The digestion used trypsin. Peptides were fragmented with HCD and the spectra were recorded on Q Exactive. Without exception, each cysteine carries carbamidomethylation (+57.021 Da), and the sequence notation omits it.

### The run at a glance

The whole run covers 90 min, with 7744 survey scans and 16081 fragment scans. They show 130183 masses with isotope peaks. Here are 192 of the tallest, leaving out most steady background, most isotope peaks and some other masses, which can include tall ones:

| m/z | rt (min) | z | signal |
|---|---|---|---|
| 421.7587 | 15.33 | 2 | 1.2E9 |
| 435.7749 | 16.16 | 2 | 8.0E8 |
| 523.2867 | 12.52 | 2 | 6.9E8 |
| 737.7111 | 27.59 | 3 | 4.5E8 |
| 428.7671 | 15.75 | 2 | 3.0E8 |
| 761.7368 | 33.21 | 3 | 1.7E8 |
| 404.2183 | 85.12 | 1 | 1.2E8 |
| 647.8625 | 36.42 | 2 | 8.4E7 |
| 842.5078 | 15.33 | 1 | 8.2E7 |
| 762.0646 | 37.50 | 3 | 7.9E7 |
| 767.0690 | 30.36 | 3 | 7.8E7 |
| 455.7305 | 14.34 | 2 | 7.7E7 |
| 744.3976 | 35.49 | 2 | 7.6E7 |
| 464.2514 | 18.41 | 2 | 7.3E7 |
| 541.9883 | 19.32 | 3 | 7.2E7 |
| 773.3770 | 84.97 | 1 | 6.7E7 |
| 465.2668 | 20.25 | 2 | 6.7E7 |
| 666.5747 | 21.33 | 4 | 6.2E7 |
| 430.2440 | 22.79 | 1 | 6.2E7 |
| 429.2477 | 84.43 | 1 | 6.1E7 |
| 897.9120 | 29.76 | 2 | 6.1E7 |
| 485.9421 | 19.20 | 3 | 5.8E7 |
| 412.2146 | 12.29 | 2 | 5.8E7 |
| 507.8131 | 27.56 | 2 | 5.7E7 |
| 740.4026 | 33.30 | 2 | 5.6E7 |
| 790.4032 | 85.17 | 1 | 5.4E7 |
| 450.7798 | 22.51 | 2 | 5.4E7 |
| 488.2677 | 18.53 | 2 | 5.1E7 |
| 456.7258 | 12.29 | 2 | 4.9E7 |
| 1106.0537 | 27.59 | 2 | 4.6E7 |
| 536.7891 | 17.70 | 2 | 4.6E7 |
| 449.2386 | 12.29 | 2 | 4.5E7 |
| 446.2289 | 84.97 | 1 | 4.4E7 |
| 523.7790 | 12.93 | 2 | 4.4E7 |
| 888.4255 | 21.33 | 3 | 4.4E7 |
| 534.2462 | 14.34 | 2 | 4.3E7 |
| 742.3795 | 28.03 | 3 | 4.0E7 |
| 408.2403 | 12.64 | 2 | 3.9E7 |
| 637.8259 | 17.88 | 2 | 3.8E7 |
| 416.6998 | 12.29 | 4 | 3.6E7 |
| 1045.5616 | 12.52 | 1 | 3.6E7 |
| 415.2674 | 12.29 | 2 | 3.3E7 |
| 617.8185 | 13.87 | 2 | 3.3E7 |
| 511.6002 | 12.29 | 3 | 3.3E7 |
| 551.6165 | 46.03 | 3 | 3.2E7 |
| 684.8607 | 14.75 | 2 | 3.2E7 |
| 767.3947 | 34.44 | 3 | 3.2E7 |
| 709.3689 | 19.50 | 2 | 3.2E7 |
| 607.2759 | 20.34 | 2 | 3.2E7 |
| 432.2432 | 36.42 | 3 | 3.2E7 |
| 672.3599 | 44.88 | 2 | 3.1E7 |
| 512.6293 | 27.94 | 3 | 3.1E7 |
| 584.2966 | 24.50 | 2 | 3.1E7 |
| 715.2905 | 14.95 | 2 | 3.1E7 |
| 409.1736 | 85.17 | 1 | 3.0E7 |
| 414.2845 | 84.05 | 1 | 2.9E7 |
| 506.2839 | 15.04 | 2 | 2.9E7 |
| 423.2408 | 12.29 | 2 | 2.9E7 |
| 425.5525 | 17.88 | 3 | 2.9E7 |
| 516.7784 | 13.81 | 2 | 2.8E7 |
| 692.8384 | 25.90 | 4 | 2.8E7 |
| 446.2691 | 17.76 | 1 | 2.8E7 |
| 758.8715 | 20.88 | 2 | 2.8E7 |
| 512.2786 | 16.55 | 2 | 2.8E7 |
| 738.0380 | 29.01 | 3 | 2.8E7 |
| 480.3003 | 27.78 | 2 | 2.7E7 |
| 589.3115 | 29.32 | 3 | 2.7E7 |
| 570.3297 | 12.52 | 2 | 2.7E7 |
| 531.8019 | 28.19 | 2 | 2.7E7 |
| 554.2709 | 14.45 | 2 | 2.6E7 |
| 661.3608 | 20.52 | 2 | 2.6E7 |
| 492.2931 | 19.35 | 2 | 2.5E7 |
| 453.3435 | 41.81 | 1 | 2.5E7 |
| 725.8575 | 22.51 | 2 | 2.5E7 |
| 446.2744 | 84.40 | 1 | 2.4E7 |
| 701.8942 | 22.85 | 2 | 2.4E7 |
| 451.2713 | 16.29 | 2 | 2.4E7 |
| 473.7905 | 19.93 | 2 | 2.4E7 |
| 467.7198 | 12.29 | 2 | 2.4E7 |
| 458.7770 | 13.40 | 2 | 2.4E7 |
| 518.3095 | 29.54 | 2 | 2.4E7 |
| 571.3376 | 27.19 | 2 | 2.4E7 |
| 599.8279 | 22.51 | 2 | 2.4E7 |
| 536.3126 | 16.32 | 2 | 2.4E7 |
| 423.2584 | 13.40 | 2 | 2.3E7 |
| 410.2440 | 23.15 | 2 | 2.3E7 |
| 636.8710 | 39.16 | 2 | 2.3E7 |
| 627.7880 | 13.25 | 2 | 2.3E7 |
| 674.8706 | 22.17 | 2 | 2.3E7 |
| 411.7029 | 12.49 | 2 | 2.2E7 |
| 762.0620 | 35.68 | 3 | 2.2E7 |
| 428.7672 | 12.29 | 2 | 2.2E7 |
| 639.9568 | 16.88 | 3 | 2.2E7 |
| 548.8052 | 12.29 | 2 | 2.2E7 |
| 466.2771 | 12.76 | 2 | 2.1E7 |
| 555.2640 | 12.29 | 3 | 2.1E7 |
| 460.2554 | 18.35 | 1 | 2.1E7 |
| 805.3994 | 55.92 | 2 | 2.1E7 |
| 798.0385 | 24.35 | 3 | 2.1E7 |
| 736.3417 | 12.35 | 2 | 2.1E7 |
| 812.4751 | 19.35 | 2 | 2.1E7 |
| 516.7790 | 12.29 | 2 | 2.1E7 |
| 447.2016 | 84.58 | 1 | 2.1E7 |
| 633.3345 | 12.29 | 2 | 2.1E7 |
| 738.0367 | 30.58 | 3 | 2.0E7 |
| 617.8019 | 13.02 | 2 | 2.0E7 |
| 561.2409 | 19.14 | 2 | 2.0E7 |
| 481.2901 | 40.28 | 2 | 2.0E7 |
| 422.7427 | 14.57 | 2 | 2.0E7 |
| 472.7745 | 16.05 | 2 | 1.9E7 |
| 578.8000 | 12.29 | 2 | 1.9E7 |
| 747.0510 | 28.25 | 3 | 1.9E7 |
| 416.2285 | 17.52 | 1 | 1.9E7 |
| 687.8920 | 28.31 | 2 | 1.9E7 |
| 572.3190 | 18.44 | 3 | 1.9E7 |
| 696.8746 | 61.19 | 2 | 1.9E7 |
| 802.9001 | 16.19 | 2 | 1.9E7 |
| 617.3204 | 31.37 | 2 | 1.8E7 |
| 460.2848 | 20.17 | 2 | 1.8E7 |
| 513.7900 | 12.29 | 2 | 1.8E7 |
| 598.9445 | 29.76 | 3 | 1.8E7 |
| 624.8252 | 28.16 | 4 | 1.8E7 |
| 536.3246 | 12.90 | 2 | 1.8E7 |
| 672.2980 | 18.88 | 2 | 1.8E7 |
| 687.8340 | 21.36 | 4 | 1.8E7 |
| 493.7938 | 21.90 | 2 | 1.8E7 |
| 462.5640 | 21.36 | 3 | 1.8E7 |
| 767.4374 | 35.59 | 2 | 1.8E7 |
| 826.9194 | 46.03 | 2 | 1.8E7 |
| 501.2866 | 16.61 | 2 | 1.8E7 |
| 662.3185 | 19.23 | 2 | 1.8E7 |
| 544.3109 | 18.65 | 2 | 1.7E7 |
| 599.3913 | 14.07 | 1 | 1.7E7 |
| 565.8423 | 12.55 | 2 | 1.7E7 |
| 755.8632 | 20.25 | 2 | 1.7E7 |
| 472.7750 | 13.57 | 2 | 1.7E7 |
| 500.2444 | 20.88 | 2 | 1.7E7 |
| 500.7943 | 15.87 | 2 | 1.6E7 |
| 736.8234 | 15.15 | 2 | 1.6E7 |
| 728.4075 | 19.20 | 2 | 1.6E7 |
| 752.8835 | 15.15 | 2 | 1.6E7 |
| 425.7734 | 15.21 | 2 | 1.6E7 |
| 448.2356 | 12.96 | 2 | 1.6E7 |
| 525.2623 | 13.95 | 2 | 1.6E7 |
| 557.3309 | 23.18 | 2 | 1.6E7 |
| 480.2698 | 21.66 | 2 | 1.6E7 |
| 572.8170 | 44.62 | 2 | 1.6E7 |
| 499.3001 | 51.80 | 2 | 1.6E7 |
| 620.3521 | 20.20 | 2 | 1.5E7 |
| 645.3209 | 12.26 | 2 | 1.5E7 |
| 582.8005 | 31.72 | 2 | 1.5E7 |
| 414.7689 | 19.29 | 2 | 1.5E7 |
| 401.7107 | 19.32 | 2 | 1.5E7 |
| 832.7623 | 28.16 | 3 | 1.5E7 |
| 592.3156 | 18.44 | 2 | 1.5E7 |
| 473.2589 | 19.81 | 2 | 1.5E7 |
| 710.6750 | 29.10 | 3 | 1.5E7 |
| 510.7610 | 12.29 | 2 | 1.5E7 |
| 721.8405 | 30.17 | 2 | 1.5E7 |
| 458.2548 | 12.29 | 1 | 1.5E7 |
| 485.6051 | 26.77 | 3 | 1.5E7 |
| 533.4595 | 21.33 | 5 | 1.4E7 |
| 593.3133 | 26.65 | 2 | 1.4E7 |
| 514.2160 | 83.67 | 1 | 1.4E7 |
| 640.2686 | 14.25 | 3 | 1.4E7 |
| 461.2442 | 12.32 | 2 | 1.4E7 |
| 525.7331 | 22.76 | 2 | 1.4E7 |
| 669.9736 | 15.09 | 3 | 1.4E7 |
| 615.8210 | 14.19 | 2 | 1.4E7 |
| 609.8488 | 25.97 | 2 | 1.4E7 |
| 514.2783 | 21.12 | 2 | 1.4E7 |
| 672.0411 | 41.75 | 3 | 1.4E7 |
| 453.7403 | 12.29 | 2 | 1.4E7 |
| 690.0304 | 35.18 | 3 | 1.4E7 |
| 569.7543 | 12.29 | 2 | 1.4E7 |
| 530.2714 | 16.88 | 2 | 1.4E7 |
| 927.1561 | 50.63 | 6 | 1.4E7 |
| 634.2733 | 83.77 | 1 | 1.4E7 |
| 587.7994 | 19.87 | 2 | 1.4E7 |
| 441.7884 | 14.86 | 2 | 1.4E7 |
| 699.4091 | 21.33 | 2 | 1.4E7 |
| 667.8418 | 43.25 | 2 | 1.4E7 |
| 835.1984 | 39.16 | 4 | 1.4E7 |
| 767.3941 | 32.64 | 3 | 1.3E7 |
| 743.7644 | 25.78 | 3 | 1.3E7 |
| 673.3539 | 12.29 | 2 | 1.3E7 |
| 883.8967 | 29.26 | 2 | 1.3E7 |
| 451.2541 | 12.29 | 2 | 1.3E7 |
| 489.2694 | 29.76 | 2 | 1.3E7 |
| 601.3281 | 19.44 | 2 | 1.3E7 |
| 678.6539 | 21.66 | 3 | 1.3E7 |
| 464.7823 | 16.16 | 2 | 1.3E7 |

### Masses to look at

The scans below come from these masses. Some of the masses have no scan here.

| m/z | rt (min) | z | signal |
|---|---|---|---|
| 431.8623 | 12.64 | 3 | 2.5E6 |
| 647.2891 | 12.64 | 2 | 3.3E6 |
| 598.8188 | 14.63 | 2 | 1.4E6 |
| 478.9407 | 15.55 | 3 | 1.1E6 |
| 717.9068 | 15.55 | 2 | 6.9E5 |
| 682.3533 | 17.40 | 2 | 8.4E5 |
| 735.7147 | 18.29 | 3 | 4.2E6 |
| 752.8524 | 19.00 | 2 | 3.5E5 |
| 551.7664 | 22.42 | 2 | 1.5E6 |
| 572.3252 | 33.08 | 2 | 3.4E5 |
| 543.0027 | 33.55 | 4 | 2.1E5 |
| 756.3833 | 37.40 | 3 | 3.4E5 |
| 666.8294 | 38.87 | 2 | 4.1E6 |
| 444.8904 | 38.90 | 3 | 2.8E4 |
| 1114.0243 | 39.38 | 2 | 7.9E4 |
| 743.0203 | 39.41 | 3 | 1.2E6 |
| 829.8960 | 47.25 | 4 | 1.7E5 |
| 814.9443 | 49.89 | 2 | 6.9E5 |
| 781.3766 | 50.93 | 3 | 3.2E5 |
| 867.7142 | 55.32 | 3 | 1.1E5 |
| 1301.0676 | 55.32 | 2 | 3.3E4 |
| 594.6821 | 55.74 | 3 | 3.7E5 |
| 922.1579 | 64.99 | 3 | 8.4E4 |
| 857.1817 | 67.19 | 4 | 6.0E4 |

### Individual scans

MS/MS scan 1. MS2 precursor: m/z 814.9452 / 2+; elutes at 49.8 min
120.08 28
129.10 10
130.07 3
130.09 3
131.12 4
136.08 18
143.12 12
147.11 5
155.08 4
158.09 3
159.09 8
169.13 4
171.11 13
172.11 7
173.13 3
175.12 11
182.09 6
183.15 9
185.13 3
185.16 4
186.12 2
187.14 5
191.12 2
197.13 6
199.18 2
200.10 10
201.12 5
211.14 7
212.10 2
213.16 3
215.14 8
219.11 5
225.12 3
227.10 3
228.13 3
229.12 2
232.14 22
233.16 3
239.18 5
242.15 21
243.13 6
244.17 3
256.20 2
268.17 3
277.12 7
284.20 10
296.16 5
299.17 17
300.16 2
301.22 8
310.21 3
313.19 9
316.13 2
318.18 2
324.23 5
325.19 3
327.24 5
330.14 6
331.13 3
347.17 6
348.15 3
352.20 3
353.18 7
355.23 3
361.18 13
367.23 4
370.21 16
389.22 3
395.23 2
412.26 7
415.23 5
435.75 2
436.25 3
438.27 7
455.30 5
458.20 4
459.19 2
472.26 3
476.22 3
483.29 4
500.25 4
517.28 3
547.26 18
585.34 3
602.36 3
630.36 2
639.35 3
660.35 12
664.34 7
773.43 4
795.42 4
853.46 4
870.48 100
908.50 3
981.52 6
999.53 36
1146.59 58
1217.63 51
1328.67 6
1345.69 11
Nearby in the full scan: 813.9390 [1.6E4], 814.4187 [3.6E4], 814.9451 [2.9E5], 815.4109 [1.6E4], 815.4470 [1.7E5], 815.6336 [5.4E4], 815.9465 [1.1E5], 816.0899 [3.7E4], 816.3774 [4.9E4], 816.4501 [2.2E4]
Identified fragments: 175.12 -> y1, 232.14 -> y2, 361.18 -> y3, 547.26 -> y4, 660.35 -> y5, 773.43 -> y6, 870.48 -> y7, 435.75 -> y7 2+, 999.53 -> y8, 1146.59 -> y9, 1217.63 -> y10, 1345.69 -> y11, 171.11 -> b2, 284.20 -> b3, 412.26 -> b4, 483.29 -> b5, 630.36 -> b6, 158.09 -> y1-NH3, 853.46 -> y7-NH3, 981.52 -> y8-H2O, 1328.67 -> y11-NH3, 664.34 -> y11-H2O 2+, 395.23 -> b4-NH3, 143.12 -> a2, 256.20 -> a3, 455.30 -> a5, 602.36 -> a6, 172.11 -> int. QA-CO, 183.15 -> int. PI-CO, 191.12 -> int. AF-CO, 200.10 -> int. QA, 211.14 -> int. PI, 219.11 -> int. AF, 227.10 -> int. EP, 242.15 -> int. IQ, 277.12 -> int. FE, 299.17 -> int. GIQ, 313.19 -> int. IQA, 316.13 -> int. WE, 324.23 -> int. PIL, 330.14 -> int. AFE-H2O, 347.17 -> int. QAF, 348.15 -> int. AFE, 370.21 -> int. GIQA, 476.22 -> int. QAFE, 639.35 -> int. PILWE, 120.08 -> imm(F), 159.09 -> imm(W), 436.25 -> y7 2+ M+1
ID: LGIQAFEPILWEGR 99%

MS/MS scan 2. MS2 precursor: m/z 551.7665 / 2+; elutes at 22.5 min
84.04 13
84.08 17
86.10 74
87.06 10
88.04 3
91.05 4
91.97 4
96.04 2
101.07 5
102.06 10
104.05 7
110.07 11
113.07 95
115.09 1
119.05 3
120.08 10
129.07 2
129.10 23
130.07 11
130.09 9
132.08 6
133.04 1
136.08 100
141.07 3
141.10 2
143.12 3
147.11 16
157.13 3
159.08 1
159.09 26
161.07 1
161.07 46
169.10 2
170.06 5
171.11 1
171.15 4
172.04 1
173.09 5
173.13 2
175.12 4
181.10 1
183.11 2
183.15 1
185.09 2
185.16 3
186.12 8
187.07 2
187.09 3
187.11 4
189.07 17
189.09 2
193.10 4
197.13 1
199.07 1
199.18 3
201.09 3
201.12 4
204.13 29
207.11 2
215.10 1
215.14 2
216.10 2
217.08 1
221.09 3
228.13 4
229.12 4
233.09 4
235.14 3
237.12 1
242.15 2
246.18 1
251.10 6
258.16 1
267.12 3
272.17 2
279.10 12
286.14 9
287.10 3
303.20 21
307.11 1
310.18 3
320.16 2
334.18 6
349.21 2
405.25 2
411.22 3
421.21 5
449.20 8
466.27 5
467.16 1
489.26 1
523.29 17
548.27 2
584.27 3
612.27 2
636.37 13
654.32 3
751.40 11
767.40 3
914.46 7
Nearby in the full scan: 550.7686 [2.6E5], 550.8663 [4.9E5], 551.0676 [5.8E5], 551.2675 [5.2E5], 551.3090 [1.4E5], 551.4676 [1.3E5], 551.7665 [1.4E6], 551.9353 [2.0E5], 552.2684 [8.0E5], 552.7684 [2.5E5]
Identified fragments: 147.11 -> y1, 204.13 -> y2, 303.20 -> y3, 466.27 -> y4, 523.29 -> y5, 636.37 -> y6, 751.40 -> y7, 914.46 -> y8, 189.07 -> b2, 467.16 -> b4, 129.10 -> y1-H2O, 130.09 -> y1-NH3, 186.12 -> y2-H2O, 187.11 -> y2-NH3, 310.18 -> y6-NH3 2+, 161.07 -> a2, 143.12 -> int. LG-CO, 171.11 -> int. LG, 193.10 -> int. GY-CO, 201.12 -> int. DL-CO, 221.09 -> int. GY, 229.12 -> int. DL, 251.10 -> int. YD-CO, 279.10 -> int. YD, 286.14 -> int. DLG, 320.16 -> int. GYV, 334.18 -> int. LGY, 449.20 -> int. YDLG, 84.08 -> imm(K-NH3), 86.10 -> imm(L/I), 88.04 -> imm(D), 104.05 -> imm(M), 136.08 -> imm(Y)
ID: GMYDLGYVGK 99%

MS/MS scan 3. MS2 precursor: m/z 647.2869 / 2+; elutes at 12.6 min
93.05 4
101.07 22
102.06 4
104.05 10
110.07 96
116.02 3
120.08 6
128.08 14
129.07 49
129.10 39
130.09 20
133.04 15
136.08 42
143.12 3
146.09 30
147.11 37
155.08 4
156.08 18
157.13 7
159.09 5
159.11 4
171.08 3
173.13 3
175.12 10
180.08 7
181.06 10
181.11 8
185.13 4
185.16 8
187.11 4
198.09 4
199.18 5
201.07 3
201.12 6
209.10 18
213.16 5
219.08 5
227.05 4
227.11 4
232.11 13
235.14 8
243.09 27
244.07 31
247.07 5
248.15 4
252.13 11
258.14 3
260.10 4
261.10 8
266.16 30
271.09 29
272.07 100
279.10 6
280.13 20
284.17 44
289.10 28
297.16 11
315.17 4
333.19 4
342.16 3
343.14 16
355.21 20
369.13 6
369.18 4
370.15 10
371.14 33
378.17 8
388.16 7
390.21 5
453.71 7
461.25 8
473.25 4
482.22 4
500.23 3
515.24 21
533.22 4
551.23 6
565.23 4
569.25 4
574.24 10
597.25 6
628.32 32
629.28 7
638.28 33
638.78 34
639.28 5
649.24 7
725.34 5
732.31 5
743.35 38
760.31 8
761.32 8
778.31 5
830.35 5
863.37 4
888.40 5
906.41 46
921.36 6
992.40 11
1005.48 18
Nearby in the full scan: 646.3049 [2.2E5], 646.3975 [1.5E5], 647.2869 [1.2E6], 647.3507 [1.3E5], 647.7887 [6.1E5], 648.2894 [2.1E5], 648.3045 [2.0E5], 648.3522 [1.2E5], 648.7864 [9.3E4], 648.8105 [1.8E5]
Identified fragments: 147.11 -> y1, 284.17 -> y2, 355.21 -> y3, 515.24 -> y4, 628.32 -> y5, 743.35 -> y6, 906.41 -> y7, 453.71 -> y7 2+, 1005.48 -> y8, 289.10 -> b2, 388.16 -> b3, 551.23 -> b4, 574.24 -> b9 2+, 129.10 -> y1-H2O, 130.09 -> y1-NH3, 266.16 -> y2-H2O, 725.34 -> y6-H2O, 888.40 -> y7-H2O, 271.09 -> b2-H2O, 272.07 -> b2-NH3, 370.15 -> b3-H2O, 371.14 -> b3-NH3, 533.22 -> b4-H2O, 761.32 -> b6-H2O, 921.36 -> b7-H2O, 992.40 -> b8-H2O, 565.23 -> b9-H2O 2+, 101.07 -> a1, 261.10 -> a2, 638.28 -> parent-H2O 2+, 181.11 -> int. AH-CO, 209.10 -> int. AH, 232.11 -> int. CV-CO, 260.10 -> int. CV, 279.10 -> int. YD, 369.13 -> int. CAH, 378.17 -> int. VYD, 482.22 -> int. LCAH, 110.07 -> imm(H), 133.04 -> imm(C(cam)), 136.08 -> imm(Y), 638.78 -> parent-H2O 2+ M+1
ID: QCVYDLCAHK 90%

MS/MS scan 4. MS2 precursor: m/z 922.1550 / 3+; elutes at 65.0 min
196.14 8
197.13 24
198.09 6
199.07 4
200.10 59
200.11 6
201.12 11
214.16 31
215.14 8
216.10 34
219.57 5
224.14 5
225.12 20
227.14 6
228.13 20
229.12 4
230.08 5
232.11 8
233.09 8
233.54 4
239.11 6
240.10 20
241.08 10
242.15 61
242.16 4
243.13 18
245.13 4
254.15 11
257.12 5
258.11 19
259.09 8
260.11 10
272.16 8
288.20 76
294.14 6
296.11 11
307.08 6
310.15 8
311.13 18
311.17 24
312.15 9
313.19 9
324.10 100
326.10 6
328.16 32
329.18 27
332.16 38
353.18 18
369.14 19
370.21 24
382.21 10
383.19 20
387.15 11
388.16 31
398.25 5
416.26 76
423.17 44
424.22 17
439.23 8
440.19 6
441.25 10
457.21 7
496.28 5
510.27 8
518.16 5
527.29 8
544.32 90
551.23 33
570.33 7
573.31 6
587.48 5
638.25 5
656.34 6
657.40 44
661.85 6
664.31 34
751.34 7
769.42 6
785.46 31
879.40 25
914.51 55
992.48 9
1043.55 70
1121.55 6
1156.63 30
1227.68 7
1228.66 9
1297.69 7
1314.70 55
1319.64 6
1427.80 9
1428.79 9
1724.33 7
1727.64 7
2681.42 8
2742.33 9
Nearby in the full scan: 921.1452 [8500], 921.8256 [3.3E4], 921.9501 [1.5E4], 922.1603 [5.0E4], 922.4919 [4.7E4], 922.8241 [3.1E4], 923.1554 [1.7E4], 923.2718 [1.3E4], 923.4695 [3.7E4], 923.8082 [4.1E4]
Identified fragments: no assignments
ID: no peptide assigned

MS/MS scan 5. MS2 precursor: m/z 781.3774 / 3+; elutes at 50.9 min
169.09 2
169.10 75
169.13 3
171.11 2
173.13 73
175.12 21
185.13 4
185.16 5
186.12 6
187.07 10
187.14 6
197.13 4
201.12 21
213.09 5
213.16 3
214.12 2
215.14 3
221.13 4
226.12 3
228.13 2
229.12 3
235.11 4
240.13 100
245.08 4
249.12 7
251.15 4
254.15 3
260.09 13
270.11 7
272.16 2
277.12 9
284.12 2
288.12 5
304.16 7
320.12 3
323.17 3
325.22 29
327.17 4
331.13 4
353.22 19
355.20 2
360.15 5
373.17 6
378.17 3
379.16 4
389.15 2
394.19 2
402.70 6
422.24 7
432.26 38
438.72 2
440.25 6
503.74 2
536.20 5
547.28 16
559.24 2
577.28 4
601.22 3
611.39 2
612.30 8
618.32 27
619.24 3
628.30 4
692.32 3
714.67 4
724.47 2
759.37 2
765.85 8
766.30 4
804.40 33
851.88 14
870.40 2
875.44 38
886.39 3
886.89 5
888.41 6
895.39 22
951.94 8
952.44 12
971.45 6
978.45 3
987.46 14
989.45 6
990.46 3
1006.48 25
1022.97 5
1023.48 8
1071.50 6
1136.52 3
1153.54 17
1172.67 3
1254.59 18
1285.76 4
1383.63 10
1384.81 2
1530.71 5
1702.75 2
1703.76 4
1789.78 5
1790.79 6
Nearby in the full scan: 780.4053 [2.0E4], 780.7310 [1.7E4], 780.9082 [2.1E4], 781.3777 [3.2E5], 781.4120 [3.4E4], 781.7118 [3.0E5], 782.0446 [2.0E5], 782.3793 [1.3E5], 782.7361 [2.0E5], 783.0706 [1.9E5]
Identified fragments: 175.12 -> y1, 304.16 -> y2, 432.26 -> y3, 547.28 -> y4, 618.32 -> y5, 804.40 -> y6, 402.70 -> y6 2+, 875.44 -> y7, 1006.48 -> y8, 503.74 -> y8 2+, 1153.54 -> y9, 577.28 -> y9 2+, 1254.59 -> y10, 1383.63 -> y11, 692.32 -> y11 2+, 1530.71 -> y12, 765.85 -> y12 2+, 1702.75 -> y14, 851.88 -> y14 2+, 1789.78 -> y15, 895.39 -> y15 2+, 951.94 -> y16 2+, 987.46 -> y17 2+, 1022.97 -> y18 2+, 1071.50 -> y19 2+, 714.67 -> y19 3+, 201.12 -> b2, 440.25 -> b5, 394.19 -> y6-NH3 2+, 989.45 -> y8-NH3, 1136.52 -> y9-NH3, 886.39 -> y15-H2O 2+, 886.89 -> y15-NH3 2+, 978.45 -> y17-H2O 2+, 422.24 -> b5-H2O, 173.13 -> a2, 169.10 -> int. PA, 169.13 -> int. VP-CO, 185.13 -> int. AI, 187.07 -> int. AD, 197.13 -> int. VP, 221.13 -> int. TF-CO, 240.13 -> int. PAA, 249.12 -> int. TF, 254.15 -> int. AIS-H2O, 260.09 -> int. SGD, 272.16 -> int. AIS, 277.12 -> int. FE, 320.12 -> int. GDF, 353.22 -> int. PAAI, 360.15 -> int. FET-H2O, 373.17 -> int. DKE, 378.17 -> int. FET, 1023.48 -> y18 2+ M+1, 1703.76 -> y14 M+1, 1790.79 -> y15 M+1
ID: TVPAAISGDFETFMAWADKER 99%

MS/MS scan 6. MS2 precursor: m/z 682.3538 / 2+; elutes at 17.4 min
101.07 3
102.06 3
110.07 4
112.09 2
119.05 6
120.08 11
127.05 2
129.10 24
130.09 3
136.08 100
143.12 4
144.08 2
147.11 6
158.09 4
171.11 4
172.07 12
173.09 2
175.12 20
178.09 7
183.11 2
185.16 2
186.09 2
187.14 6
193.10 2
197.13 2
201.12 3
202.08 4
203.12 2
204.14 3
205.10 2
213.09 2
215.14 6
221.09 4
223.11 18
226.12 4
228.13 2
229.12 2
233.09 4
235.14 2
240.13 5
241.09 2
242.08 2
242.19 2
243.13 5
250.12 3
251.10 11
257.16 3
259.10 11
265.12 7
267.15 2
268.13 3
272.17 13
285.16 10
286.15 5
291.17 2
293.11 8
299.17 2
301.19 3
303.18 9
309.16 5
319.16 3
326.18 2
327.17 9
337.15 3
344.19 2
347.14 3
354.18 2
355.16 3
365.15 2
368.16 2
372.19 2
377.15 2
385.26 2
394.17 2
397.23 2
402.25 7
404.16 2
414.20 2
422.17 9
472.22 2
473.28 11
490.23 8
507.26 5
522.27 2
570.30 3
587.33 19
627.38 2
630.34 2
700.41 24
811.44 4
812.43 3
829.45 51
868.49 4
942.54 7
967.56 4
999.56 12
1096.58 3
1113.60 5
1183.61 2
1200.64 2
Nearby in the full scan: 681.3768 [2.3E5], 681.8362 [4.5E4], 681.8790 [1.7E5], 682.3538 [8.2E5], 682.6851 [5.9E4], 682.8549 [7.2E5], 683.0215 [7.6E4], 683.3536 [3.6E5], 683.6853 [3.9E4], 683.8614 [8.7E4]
Identified fragments: 175.12 -> y1, 303.18 -> y2, 402.25 -> y3, 473.28 -> y4, 587.33 -> y5, 700.41 -> y6, 829.45 -> y7, 942.54 -> y8, 999.56 -> y9, 1113.60 -> y10, 1200.64 -> y11, 251.10 -> b2, 365.15 -> b3, 422.17 -> b4, 158.09 -> y1-NH3, 286.15 -> y2-NH3, 570.30 -> y5-NH3, 811.44 -> y7-H2O, 812.43 -> y7-NH3, 1096.58 -> y10-NH3, 1183.61 -> y11-NH3, 233.09 -> b2-H2O, 347.14 -> b3-H2O, 404.16 -> b4-H2O, 223.11 -> a2, 337.15 -> a3, 394.17 -> a4, 143.12 -> int. GI-CO, 144.08 -> int. NG-CO, 171.11 -> int. GI, 172.07 -> int. NG, 186.09 -> int. NA, 202.08 -> int. SN, 215.14 -> int. IE-CO, 228.13 -> int. LN, 241.09 -> int. SNG-H2O, 243.13 -> int. IE, 259.10 -> int. SNG, 285.16 -> int. NGI, 299.17 -> int. LNA, 372.19 -> int. SNGI, 414.20 -> int. NGIE, 101.07 -> imm(Q), 102.06 -> imm(E), 112.09 -> imm(R-NH3), 136.08 -> imm(Y)
ID: YSNGIELNAVQR 99%

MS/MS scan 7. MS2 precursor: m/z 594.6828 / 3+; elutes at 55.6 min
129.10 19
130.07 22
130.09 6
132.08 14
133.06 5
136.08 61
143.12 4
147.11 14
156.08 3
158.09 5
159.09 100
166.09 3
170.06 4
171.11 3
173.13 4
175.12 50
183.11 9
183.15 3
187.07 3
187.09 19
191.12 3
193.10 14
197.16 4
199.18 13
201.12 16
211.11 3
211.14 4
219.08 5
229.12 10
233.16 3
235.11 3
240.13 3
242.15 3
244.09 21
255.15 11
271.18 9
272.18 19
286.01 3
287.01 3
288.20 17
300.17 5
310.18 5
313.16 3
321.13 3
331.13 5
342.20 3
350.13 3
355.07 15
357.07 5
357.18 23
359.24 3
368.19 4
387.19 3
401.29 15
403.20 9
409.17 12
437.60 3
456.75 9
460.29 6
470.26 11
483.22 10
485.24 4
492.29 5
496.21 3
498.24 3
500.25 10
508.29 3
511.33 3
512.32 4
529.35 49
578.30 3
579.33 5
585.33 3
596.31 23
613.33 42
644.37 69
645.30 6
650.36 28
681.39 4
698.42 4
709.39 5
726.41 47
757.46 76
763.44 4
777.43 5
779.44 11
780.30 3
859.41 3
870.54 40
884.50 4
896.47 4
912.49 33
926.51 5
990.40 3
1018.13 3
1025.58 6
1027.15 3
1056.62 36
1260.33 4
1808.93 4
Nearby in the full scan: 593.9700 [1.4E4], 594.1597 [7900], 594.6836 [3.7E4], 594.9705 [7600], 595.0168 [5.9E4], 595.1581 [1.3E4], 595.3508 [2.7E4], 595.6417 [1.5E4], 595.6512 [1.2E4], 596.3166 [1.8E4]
Identified fragments: 175.12 -> y1, 288.20 -> y2, 401.29 -> y3, 529.35 -> y4, 644.37 -> y5, 757.46 -> y6, 870.54 -> y7, 1056.62 -> y8, 763.44 -> y12 2+, 500.25 -> b4, 613.33 -> b5, 726.41 -> b6, 912.49 -> b7, 456.75 -> b7 2+, 1025.58 -> b8, 158.09 -> y1-NH3, 271.18 -> y2-NH3, 511.33 -> y4-H2O, 512.32 -> y4-NH3, 240.13 -> b2-NH3, 368.19 -> b3-H2O, 483.22 -> b4-NH3, 596.31 -> b5-NH3, 709.39 -> b6-NH3, 585.33 -> a5, 698.42 -> a6, 884.50 -> a7, 201.12 -> int. LD-CO, 229.12 -> int. LD, 242.15 -> int. QI, 244.09 -> int. EN, 272.18 -> int. IW-CO, 300.17 -> int. IW, 342.20 -> int. ILD, 357.18 -> int. ENL, 470.26 -> int. ENLI, 485.24 -> int. QENL, 159.09 -> imm(W)
ID: KQENLIWILDQILR 99%

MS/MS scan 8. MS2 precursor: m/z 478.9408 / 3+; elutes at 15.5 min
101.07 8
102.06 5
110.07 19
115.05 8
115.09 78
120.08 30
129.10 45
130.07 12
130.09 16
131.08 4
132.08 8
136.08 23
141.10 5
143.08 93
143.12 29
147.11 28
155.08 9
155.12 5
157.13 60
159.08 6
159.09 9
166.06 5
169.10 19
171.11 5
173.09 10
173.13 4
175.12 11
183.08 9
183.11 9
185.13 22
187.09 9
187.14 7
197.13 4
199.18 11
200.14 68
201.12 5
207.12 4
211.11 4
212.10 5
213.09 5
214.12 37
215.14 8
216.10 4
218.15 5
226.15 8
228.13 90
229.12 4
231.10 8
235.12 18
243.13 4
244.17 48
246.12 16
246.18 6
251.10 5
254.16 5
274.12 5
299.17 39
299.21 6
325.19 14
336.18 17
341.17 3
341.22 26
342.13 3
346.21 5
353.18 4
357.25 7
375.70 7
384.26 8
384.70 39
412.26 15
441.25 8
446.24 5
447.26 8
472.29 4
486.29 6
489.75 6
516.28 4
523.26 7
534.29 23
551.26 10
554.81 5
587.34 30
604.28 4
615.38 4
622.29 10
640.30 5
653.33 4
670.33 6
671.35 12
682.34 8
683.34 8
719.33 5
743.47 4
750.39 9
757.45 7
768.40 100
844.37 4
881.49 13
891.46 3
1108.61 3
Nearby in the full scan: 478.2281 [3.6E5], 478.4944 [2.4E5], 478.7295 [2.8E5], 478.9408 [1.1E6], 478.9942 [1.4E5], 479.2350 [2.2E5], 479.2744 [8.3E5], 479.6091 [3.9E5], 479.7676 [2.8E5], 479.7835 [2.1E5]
Identified fragments: 147.11 -> y1, 218.15 -> y2, 346.21 -> y4, 447.26 -> y5, 534.29 -> y6, 671.35 -> y7, 336.18 -> y7 2+, 768.40 -> y8, 384.70 -> y8 2+, 881.49 -> y9, 1108.61 -> y11, 554.81 -> y11 2+, 143.08 -> b2, 214.12 -> b3, 441.25 -> b5, 129.10 -> y1-H2O, 130.09 -> y1-NH3, 200.14 -> y2-H2O, 201.12 -> y2-NH3, 516.28 -> y6-H2O, 653.33 -> y7-H2O, 750.39 -> y8-H2O, 375.70 -> y8-H2O 2+, 115.09 -> a2, 299.17 -> int. AIN, 341.22 -> int. INI, 412.26 -> int. AINI, 551.26 -> int. PHSTGA, 110.07 -> imm(H)
ID: AAAINIIPHSTGAAK 99%

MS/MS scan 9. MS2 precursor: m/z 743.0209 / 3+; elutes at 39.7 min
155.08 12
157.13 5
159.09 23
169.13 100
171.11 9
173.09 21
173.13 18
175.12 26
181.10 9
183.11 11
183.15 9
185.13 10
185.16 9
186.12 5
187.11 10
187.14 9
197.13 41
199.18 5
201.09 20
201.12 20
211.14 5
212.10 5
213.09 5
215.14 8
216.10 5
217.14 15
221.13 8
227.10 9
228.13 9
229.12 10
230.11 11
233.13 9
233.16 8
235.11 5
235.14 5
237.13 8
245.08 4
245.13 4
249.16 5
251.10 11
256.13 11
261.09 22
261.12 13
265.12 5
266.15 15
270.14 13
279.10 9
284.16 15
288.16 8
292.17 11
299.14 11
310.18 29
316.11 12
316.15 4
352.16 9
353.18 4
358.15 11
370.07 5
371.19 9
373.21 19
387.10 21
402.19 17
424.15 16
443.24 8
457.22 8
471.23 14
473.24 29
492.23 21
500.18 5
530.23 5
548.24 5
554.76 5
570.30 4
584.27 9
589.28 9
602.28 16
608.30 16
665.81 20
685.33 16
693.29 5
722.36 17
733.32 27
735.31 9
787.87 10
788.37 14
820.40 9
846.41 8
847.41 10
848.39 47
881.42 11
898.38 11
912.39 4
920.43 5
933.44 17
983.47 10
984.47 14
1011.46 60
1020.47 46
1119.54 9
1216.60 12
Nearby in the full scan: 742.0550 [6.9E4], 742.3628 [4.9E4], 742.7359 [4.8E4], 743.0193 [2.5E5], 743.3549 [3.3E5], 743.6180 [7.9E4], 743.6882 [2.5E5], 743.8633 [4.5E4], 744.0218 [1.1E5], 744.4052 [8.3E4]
Identified fragments: 310.18 -> y2, 473.24 -> y3, 602.28 -> y4, 733.32 -> y5, 846.41 -> y6, 933.44 -> y7, 1020.47 -> y8, 1119.54 -> y9, 1216.60 -> y10, 171.11 -> b2, 471.23 -> b4, 570.30 -> b5, 685.33 -> b6, 848.39 -> b7, 1011.46 -> b8, 554.76 -> b9 2+, 292.17 -> y2-H2O, 584.27 -> y4-H2O, 443.24 -> a4, 820.40 -> a7, 983.47 -> a8, 266.15 -> int. PVS-H2O, 270.14 -> int. SSL-H2O, 284.16 -> int. PVS, 288.16 -> int. SSL, 352.16 -> int. HVD, 358.15 -> int. GYH, 371.19 -> int. PVSS, 424.15 -> int. MEY, 457.22 -> int. GYHV
ID: LGYHVDYYPVSSLMEYYK 99%

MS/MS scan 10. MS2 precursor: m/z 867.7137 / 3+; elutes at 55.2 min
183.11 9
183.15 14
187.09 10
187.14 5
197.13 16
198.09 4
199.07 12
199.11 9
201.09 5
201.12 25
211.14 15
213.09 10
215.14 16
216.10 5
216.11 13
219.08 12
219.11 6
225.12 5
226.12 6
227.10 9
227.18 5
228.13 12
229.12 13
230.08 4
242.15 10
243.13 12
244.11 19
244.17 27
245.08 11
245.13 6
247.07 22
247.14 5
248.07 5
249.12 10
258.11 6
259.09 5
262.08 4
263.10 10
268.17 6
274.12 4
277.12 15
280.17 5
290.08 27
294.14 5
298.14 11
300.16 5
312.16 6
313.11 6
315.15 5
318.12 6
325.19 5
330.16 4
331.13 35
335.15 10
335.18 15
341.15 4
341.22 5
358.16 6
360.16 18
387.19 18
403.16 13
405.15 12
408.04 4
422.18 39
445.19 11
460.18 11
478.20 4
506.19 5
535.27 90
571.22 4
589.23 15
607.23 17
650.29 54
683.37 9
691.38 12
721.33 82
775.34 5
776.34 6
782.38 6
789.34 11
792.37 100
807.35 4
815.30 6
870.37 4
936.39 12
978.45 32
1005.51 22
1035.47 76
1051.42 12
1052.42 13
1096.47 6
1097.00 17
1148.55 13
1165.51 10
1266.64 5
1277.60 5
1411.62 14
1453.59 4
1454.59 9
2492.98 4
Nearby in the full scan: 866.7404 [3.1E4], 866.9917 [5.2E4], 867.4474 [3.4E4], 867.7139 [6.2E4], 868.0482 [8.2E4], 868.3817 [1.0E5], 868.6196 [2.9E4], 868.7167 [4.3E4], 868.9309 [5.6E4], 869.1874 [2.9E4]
Identified fragments: 335.15 -> y2, 422.18 -> y3, 535.27 -> y4, 650.29 -> y5, 721.33 -> y6, 792.37 -> y7, 978.45 -> y8, 1035.47 -> y9, 1148.55 -> y10, 1277.60 -> y11, 216.10 -> b3, 331.13 -> b4, 478.20 -> b5, 607.23 -> b6, 807.35 -> b8, 936.39 -> b9, 1051.42 -> b10, 1453.59 -> b13, 318.12 -> y2-NH3, 405.15 -> y3-NH3, 775.34 -> y7-NH3, 198.09 -> b3-H2O, 313.11 -> b4-H2O, 460.18 -> b5-H2O, 589.23 -> b6-H2O, 789.34 -> b8-H2O, 183.11 -> int. SL-H2O, 201.12 -> int. SL, 215.14 -> int. LE-CO, 216.11 -> int. GW-CO, 225.12 -> int. LE-H2O, 229.12 -> int. DI, 230.08 -> int. GGD, 243.13 -> int. LE, 244.11 -> int. GW, 245.08 -> int. ED, 248.07 -> int. SC, 249.12 -> int. FE-CO, 258.11 -> int. AAD, 262.08 -> int. CE-CO, 263.10 -> int. DF, 274.12 -> int. IC, 277.12 -> int. FE, 290.08 -> int. CE, 300.16 -> int. ELG, 312.16 -> int. ESL-H2O, 315.15 -> int. GWA, 330.16 -> int. ESL, 358.16 -> int. LED, 403.16 -> int. ICE, 445.19 -> int. SLED, 1052.42 -> b10 M+1
ID: TGGDFESLEDICELGWAADISCR 99%

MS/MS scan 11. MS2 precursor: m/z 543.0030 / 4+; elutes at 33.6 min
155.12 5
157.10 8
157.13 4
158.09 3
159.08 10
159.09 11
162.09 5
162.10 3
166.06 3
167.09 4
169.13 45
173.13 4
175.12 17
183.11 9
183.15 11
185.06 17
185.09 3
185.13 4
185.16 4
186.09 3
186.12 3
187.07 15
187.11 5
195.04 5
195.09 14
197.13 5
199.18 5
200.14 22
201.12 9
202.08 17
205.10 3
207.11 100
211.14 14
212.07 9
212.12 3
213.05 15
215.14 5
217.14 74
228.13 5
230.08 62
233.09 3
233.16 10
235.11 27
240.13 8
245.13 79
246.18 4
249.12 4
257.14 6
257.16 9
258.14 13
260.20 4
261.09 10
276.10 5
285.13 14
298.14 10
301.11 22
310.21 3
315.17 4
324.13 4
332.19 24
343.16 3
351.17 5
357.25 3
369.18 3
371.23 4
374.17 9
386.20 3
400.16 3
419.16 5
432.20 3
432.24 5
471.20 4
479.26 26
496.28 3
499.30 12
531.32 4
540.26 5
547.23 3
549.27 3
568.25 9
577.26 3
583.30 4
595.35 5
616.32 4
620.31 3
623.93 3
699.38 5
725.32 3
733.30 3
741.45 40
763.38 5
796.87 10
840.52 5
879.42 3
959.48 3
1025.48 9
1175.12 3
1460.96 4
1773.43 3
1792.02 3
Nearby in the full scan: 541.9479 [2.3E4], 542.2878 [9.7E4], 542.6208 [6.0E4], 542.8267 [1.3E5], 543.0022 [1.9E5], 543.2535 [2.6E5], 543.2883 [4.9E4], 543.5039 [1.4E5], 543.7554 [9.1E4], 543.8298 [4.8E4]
Identified fragments: 332.19 -> y3, 479.26 -> y4, 240.13 -> y4 2+, 616.32 -> y5, 763.38 -> y6, 1025.48 -> y8, 796.87 -> y13 2+, 235.11 -> b2, 577.26 -> b5, 257.16 -> y2-H2O, 258.14 -> y2-NH3, 315.17 -> y3-NH3, 207.11 -> a2, 549.27 -> a5, 301.11 -> int. ADN, 324.13 -> int. EGH, 343.16 -> int. DNL, 374.17 -> int. PFE, 400.16 -> int. HFD, 432.20 -> int. FHF, 471.20 -> int. FEGH, 547.23 -> int. HFDF, 568.25 -> int. PFEGH
ID: YADNLPFEGHFDFHFGQK 90%

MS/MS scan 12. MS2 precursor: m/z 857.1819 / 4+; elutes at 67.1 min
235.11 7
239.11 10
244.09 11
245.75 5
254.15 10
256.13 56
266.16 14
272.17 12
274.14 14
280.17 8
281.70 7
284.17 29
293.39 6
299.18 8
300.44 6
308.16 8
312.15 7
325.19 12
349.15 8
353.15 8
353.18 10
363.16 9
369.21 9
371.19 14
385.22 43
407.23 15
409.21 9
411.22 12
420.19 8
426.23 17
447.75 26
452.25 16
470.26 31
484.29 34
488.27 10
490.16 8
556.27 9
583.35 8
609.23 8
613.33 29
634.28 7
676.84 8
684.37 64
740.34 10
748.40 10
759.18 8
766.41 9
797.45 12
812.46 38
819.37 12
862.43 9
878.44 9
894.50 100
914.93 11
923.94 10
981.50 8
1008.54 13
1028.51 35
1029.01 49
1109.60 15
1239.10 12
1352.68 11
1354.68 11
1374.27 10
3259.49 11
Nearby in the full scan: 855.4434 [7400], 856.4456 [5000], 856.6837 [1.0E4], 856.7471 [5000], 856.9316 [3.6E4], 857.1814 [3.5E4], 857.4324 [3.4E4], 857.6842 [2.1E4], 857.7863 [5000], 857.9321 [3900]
Identified fragments: 284.17 -> y2, 385.22 -> y3, 484.29 -> y4, 613.33 -> y5, 684.37 -> y6, 797.45 -> y7, 894.50 -> y8, 447.75 -> y8 2+, 1008.54 -> y9, 1109.60 -> y10, 1352.68 -> y12, 676.84 -> y12 2+, 1028.51 -> y18 2+, 488.27 -> b5, 266.16 -> y2-H2O, 914.93 -> y16-NH3 2+, 371.19 -> b4-H2O, 470.26 -> b5-H2O, 583.35 -> b6-H2O, 235.11 -> int. SF, 239.11 -> int. TH, 244.09 -> int. DQ, 256.13 -> int. SSV-H2O, 274.14 -> int. SSV, 325.19 -> int. NPL, 349.15 -> int. NSF, 363.16 -> int. SQF, 411.22 -> int. PLAE, 420.19 -> int. FGTN, 426.23 -> int. TNPL, 1029.01 -> y18 2+ M+1
ID: TISSVINSFFGTNPLSQFMDQTNPLAEVTHK picked at isotope +2 80% or none of these 20%

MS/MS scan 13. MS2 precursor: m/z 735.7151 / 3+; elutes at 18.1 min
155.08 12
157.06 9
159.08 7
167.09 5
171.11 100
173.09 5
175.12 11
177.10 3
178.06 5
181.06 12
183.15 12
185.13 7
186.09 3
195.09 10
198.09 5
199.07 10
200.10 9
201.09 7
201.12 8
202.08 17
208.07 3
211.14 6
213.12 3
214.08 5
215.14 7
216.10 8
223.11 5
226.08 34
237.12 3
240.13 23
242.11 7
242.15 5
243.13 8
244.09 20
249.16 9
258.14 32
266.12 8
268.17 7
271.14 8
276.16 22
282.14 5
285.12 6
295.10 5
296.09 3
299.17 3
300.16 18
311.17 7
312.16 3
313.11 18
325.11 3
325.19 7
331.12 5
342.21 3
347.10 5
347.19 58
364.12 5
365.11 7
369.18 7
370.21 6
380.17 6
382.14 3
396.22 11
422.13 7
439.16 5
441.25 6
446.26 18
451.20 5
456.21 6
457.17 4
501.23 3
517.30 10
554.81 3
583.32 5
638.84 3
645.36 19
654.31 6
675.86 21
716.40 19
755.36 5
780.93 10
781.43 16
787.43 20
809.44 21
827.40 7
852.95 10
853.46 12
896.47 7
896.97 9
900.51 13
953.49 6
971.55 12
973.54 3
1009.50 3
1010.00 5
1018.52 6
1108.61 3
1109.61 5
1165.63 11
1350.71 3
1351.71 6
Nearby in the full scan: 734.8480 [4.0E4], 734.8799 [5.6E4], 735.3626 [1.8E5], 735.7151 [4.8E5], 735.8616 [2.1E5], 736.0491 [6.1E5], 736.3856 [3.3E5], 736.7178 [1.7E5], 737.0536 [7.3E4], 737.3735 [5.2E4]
Identified fragments: 276.16 -> y2, 347.19 -> y3, 446.26 -> y4, 517.30 -> y5, 645.36 -> y7, 716.40 -> y8, 787.43 -> y9, 900.51 -> y10, 971.55 -> y11, 1108.61 -> y12, 554.81 -> y12 2+, 1165.63 -> y13, 583.32 -> y13 2+, 1350.71 -> y15, 675.86 -> y15 2+, 780.93 -> y17 2+, 809.44 -> y18 2+, 852.95 -> y19 2+, 896.47 -> y20 2+, 953.49 -> y21 2+, 171.11 -> b2, 300.16 -> b3, 501.23 -> b5, 258.14 -> y2-H2O, 638.84 -> y14-NH3 2+, 1009.50 -> y22-NH3 2+, 282.14 -> b3-H2O, 155.08 -> int. GP, 167.09 -> int. GH-CO, 173.09 -> int. AE-CO, 183.15 -> int. PL-CO, 185.13 -> int. AL, 186.09 -> int. GQ, 195.09 -> int. GH, 200.10 -> int. AAG, 201.09 -> int. AE, 202.08 -> int. NS, 211.14 -> int. PL, 215.14 -> int. IE-CO, 216.10 -> int. EN-CO, 226.08 -> int. EN-H2O, 242.11 -> int. SGP, 242.15 -> int. AAV, 243.13 -> int. IE, 244.09 -> int. EN, 266.12 -> int. GHA, 268.17 -> int. GPL, 271.14 -> int. AAGA, 299.17 -> int. LGQ, 313.11 -> int. ENS-H2O, 325.19 -> int. GPLG, 331.12 -> int. ENS, 380.17 -> int. GQGH, 396.22 -> int. PLGQ, 781.43 -> y17 2+ M+1, 853.46 -> y19 2+ M+1, 896.97 -> y20 2+ M+1, 1010.00 -> y22-NH3 2+ M+1
ID: GIENSSGPLGQGHALAAGAAVAEK 50% or GIENSSGPLGQGHAIAAGAAVAEK 50%
The sequence fits with Ile and with Leu.

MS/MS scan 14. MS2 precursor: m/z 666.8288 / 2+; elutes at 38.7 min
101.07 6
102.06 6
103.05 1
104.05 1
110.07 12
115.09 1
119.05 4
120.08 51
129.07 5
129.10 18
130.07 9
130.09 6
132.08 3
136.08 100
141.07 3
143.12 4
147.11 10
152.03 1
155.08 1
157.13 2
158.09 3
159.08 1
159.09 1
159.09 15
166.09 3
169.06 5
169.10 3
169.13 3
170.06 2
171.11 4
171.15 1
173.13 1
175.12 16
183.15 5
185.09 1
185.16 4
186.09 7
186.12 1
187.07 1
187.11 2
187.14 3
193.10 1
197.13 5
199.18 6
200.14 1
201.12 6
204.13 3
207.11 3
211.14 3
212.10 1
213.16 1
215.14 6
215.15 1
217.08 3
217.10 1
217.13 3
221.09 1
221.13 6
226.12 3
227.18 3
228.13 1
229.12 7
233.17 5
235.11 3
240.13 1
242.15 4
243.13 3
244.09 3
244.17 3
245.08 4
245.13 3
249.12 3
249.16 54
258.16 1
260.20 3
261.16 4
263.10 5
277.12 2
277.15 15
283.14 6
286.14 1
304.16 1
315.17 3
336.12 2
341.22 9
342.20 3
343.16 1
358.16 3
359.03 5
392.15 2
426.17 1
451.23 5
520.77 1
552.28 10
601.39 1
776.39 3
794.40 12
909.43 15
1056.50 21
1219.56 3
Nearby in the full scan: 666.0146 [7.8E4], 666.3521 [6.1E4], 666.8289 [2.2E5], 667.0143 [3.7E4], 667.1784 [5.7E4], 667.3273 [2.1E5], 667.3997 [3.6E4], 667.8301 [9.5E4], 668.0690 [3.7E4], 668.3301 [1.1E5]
Identified fragments: 175.12 -> y1, 304.16 -> y2, 451.23 -> y3, 552.28 -> y4, 794.40 -> y6, 909.43 -> y7, 1056.50 -> y8, 1219.56 -> y9, 277.15 -> b2, 158.09 -> y1-NH3, 776.39 -> y6-H2O, 249.16 -> a2, 187.14 -> int. LT-CO, 197.13 -> int. LT-H2O, 215.14 -> int. LT, 217.08 -> int. DE-CO, 221.13 -> int. TF-CO, 235.11 -> int. FD-CO, 243.13 -> int. EL, 245.08 -> int. DE, 249.12 -> int. TF, 263.10 -> int. FD, 277.12 -> int. FE, 358.16 -> int. DEL, 392.15 -> int. FDE, 426.17 -> int. YFD, 102.06 -> imm(E), 120.08 -> imm(F), 136.08 -> imm(Y)
ID: LYFDELTFER 99%

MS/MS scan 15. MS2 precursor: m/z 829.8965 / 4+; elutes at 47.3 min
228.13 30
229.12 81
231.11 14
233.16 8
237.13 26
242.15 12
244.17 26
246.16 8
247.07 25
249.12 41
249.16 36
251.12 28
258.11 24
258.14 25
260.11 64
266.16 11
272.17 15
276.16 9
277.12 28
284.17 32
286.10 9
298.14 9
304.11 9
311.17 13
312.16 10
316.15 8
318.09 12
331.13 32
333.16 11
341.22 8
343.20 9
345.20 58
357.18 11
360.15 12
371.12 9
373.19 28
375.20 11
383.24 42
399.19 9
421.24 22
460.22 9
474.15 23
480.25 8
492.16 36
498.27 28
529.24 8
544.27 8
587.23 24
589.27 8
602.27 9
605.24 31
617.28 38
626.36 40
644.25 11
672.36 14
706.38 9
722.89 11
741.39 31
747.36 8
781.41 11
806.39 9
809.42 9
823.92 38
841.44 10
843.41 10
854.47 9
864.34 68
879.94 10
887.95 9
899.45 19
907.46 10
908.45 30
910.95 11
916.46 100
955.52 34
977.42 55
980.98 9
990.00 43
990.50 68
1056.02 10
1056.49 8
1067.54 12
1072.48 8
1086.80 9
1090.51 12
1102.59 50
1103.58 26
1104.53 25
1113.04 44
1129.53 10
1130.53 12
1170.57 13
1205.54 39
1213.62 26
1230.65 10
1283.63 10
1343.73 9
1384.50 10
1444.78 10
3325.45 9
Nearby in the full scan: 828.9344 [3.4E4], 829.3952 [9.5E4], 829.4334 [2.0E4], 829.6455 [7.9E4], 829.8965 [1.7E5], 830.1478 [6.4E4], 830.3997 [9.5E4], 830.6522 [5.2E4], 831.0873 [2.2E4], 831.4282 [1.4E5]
Identified fragments: 284.17 -> y2, 383.24 -> y3, 498.27 -> y4, 626.36 -> y5, 741.39 -> y6, 854.47 -> y7, 955.52 -> y8, 1102.59 -> y9, 1230.65 -> y10, 1343.73 -> y11, 672.36 -> y11 2+, 1444.78 -> y12, 722.89 -> y12 2+, 823.92 -> y14 2+, 887.95 -> y15 2+, 916.46 -> y16 2+, 990.00 -> y17 2+, 266.16 -> y2-H2O, 480.25 -> y4-H2O, 1213.62 -> y10-NH3, 907.46 -> y16-H2O 2+, 980.98 -> y17-H2O 2+, 228.13 -> int. GIG, 258.14 -> int. IGS, 286.10 -> int. SDT-H2O, 298.14 -> int. SDI-H2O, 304.11 -> int. SDT, 316.15 -> int. SDI, 318.09 -> int. DSD, 333.16 -> int. FGQ, 343.20 -> int. TLQ, 990.50 -> y17 2+ M+1
ID: AM[+15.9949]GIGSDSDIIDM[+15.9949]FGQSDTLQFTLDKDVHK 90%

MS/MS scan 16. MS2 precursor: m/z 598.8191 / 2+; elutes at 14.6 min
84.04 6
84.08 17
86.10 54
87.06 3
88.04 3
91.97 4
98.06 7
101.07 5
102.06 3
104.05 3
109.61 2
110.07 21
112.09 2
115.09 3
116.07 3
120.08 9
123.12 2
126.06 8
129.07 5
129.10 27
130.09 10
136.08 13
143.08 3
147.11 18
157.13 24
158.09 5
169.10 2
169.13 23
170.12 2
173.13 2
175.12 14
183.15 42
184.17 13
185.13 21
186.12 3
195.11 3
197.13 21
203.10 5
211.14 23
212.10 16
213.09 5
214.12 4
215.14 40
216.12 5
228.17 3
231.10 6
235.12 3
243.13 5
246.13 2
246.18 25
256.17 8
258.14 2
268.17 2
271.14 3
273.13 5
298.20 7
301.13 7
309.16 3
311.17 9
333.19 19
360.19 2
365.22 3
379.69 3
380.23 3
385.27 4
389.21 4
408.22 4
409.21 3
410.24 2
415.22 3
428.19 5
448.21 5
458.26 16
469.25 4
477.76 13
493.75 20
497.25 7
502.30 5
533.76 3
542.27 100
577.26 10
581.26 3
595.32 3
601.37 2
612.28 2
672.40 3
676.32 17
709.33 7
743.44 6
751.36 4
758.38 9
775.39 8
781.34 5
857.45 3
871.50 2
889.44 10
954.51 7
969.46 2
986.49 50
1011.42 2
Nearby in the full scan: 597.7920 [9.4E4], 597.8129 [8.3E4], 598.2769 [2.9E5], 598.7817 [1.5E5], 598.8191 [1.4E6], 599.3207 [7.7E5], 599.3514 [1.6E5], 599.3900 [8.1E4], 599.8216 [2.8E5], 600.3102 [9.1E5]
Identified fragments: 175.12 -> y1, 333.19 -> y3, 448.21 -> y4, 577.26 -> y5, 676.32 -> y6, 775.39 -> y7, 889.44 -> y8, 986.49 -> y9, 493.75 -> y9 2+, 542.27 -> y10 2+, 211.14 -> b2, 158.09 -> y1-NH3, 969.46 -> y9-NH3, 533.76 -> y10-NH3 2+, 183.15 -> a2, 186.12 -> int. NV-CO, 195.11 -> int. PP, 212.10 -> int. PN, 214.12 -> int. NV, 309.16 -> int. PPN, 311.17 -> int. PNV, 408.22 -> int. PPNV, 410.24 -> int. PNVV, 84.04 -> imm(E-H2O), 86.10 -> imm(L/I), 87.06 -> imm(N), 88.04 -> imm(D), 102.06 -> imm(E), 112.09 -> imm(R-NH3)
ID: LPPNVVEDSAR 99%

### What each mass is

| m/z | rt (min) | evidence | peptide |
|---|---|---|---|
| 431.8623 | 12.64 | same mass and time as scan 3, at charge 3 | QCVYDLCAHK |
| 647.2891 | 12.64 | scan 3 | QCVYDLCAHK |
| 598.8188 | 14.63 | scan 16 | LPPNVVEDSAR |
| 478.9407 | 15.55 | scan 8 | AAAINIIPHSTGAAK |
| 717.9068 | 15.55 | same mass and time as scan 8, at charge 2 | AAAINIIPHSTGAAK |
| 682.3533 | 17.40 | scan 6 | YSNGIELNAVQR |
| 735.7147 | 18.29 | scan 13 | GIENSSGPLGQGHALAAGAAVAEK (I or L uncertain) |
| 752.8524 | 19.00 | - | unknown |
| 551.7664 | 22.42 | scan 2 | GMYDLGYVGK |
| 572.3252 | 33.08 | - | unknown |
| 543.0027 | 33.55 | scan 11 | YADNLPFEGHFDFHFGQK |
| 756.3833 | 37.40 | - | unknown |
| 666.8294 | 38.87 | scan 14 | LYFDELTFER |
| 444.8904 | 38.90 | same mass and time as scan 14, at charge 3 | LYFDELTFER |
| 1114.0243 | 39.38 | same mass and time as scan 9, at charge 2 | LGYHVDYYPVSSLMEYYK |
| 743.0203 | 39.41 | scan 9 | LGYHVDYYPVSSLMEYYK |
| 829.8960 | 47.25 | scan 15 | AM[+15.9949]GIGSDSDIIDM[+15.9949]FGQSDTLQFTLDKDVHK |
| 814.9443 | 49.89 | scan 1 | LGIQAFEPILWEGR |
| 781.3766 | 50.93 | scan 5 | TVPAAISGDFETFMAWADKER |
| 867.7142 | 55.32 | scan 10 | TGGDFESLEDICELGWAADISCR |
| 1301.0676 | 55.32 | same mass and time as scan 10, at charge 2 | TGGDFESLEDICELGWAADISCR |
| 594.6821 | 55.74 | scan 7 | KQENLIWILDQILR |
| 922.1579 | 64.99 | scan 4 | unknown |
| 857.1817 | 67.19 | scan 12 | TISSVINSFFGTNPLSQFMDQTNPLAEVTHK picked at isotope +2 (uncertain) |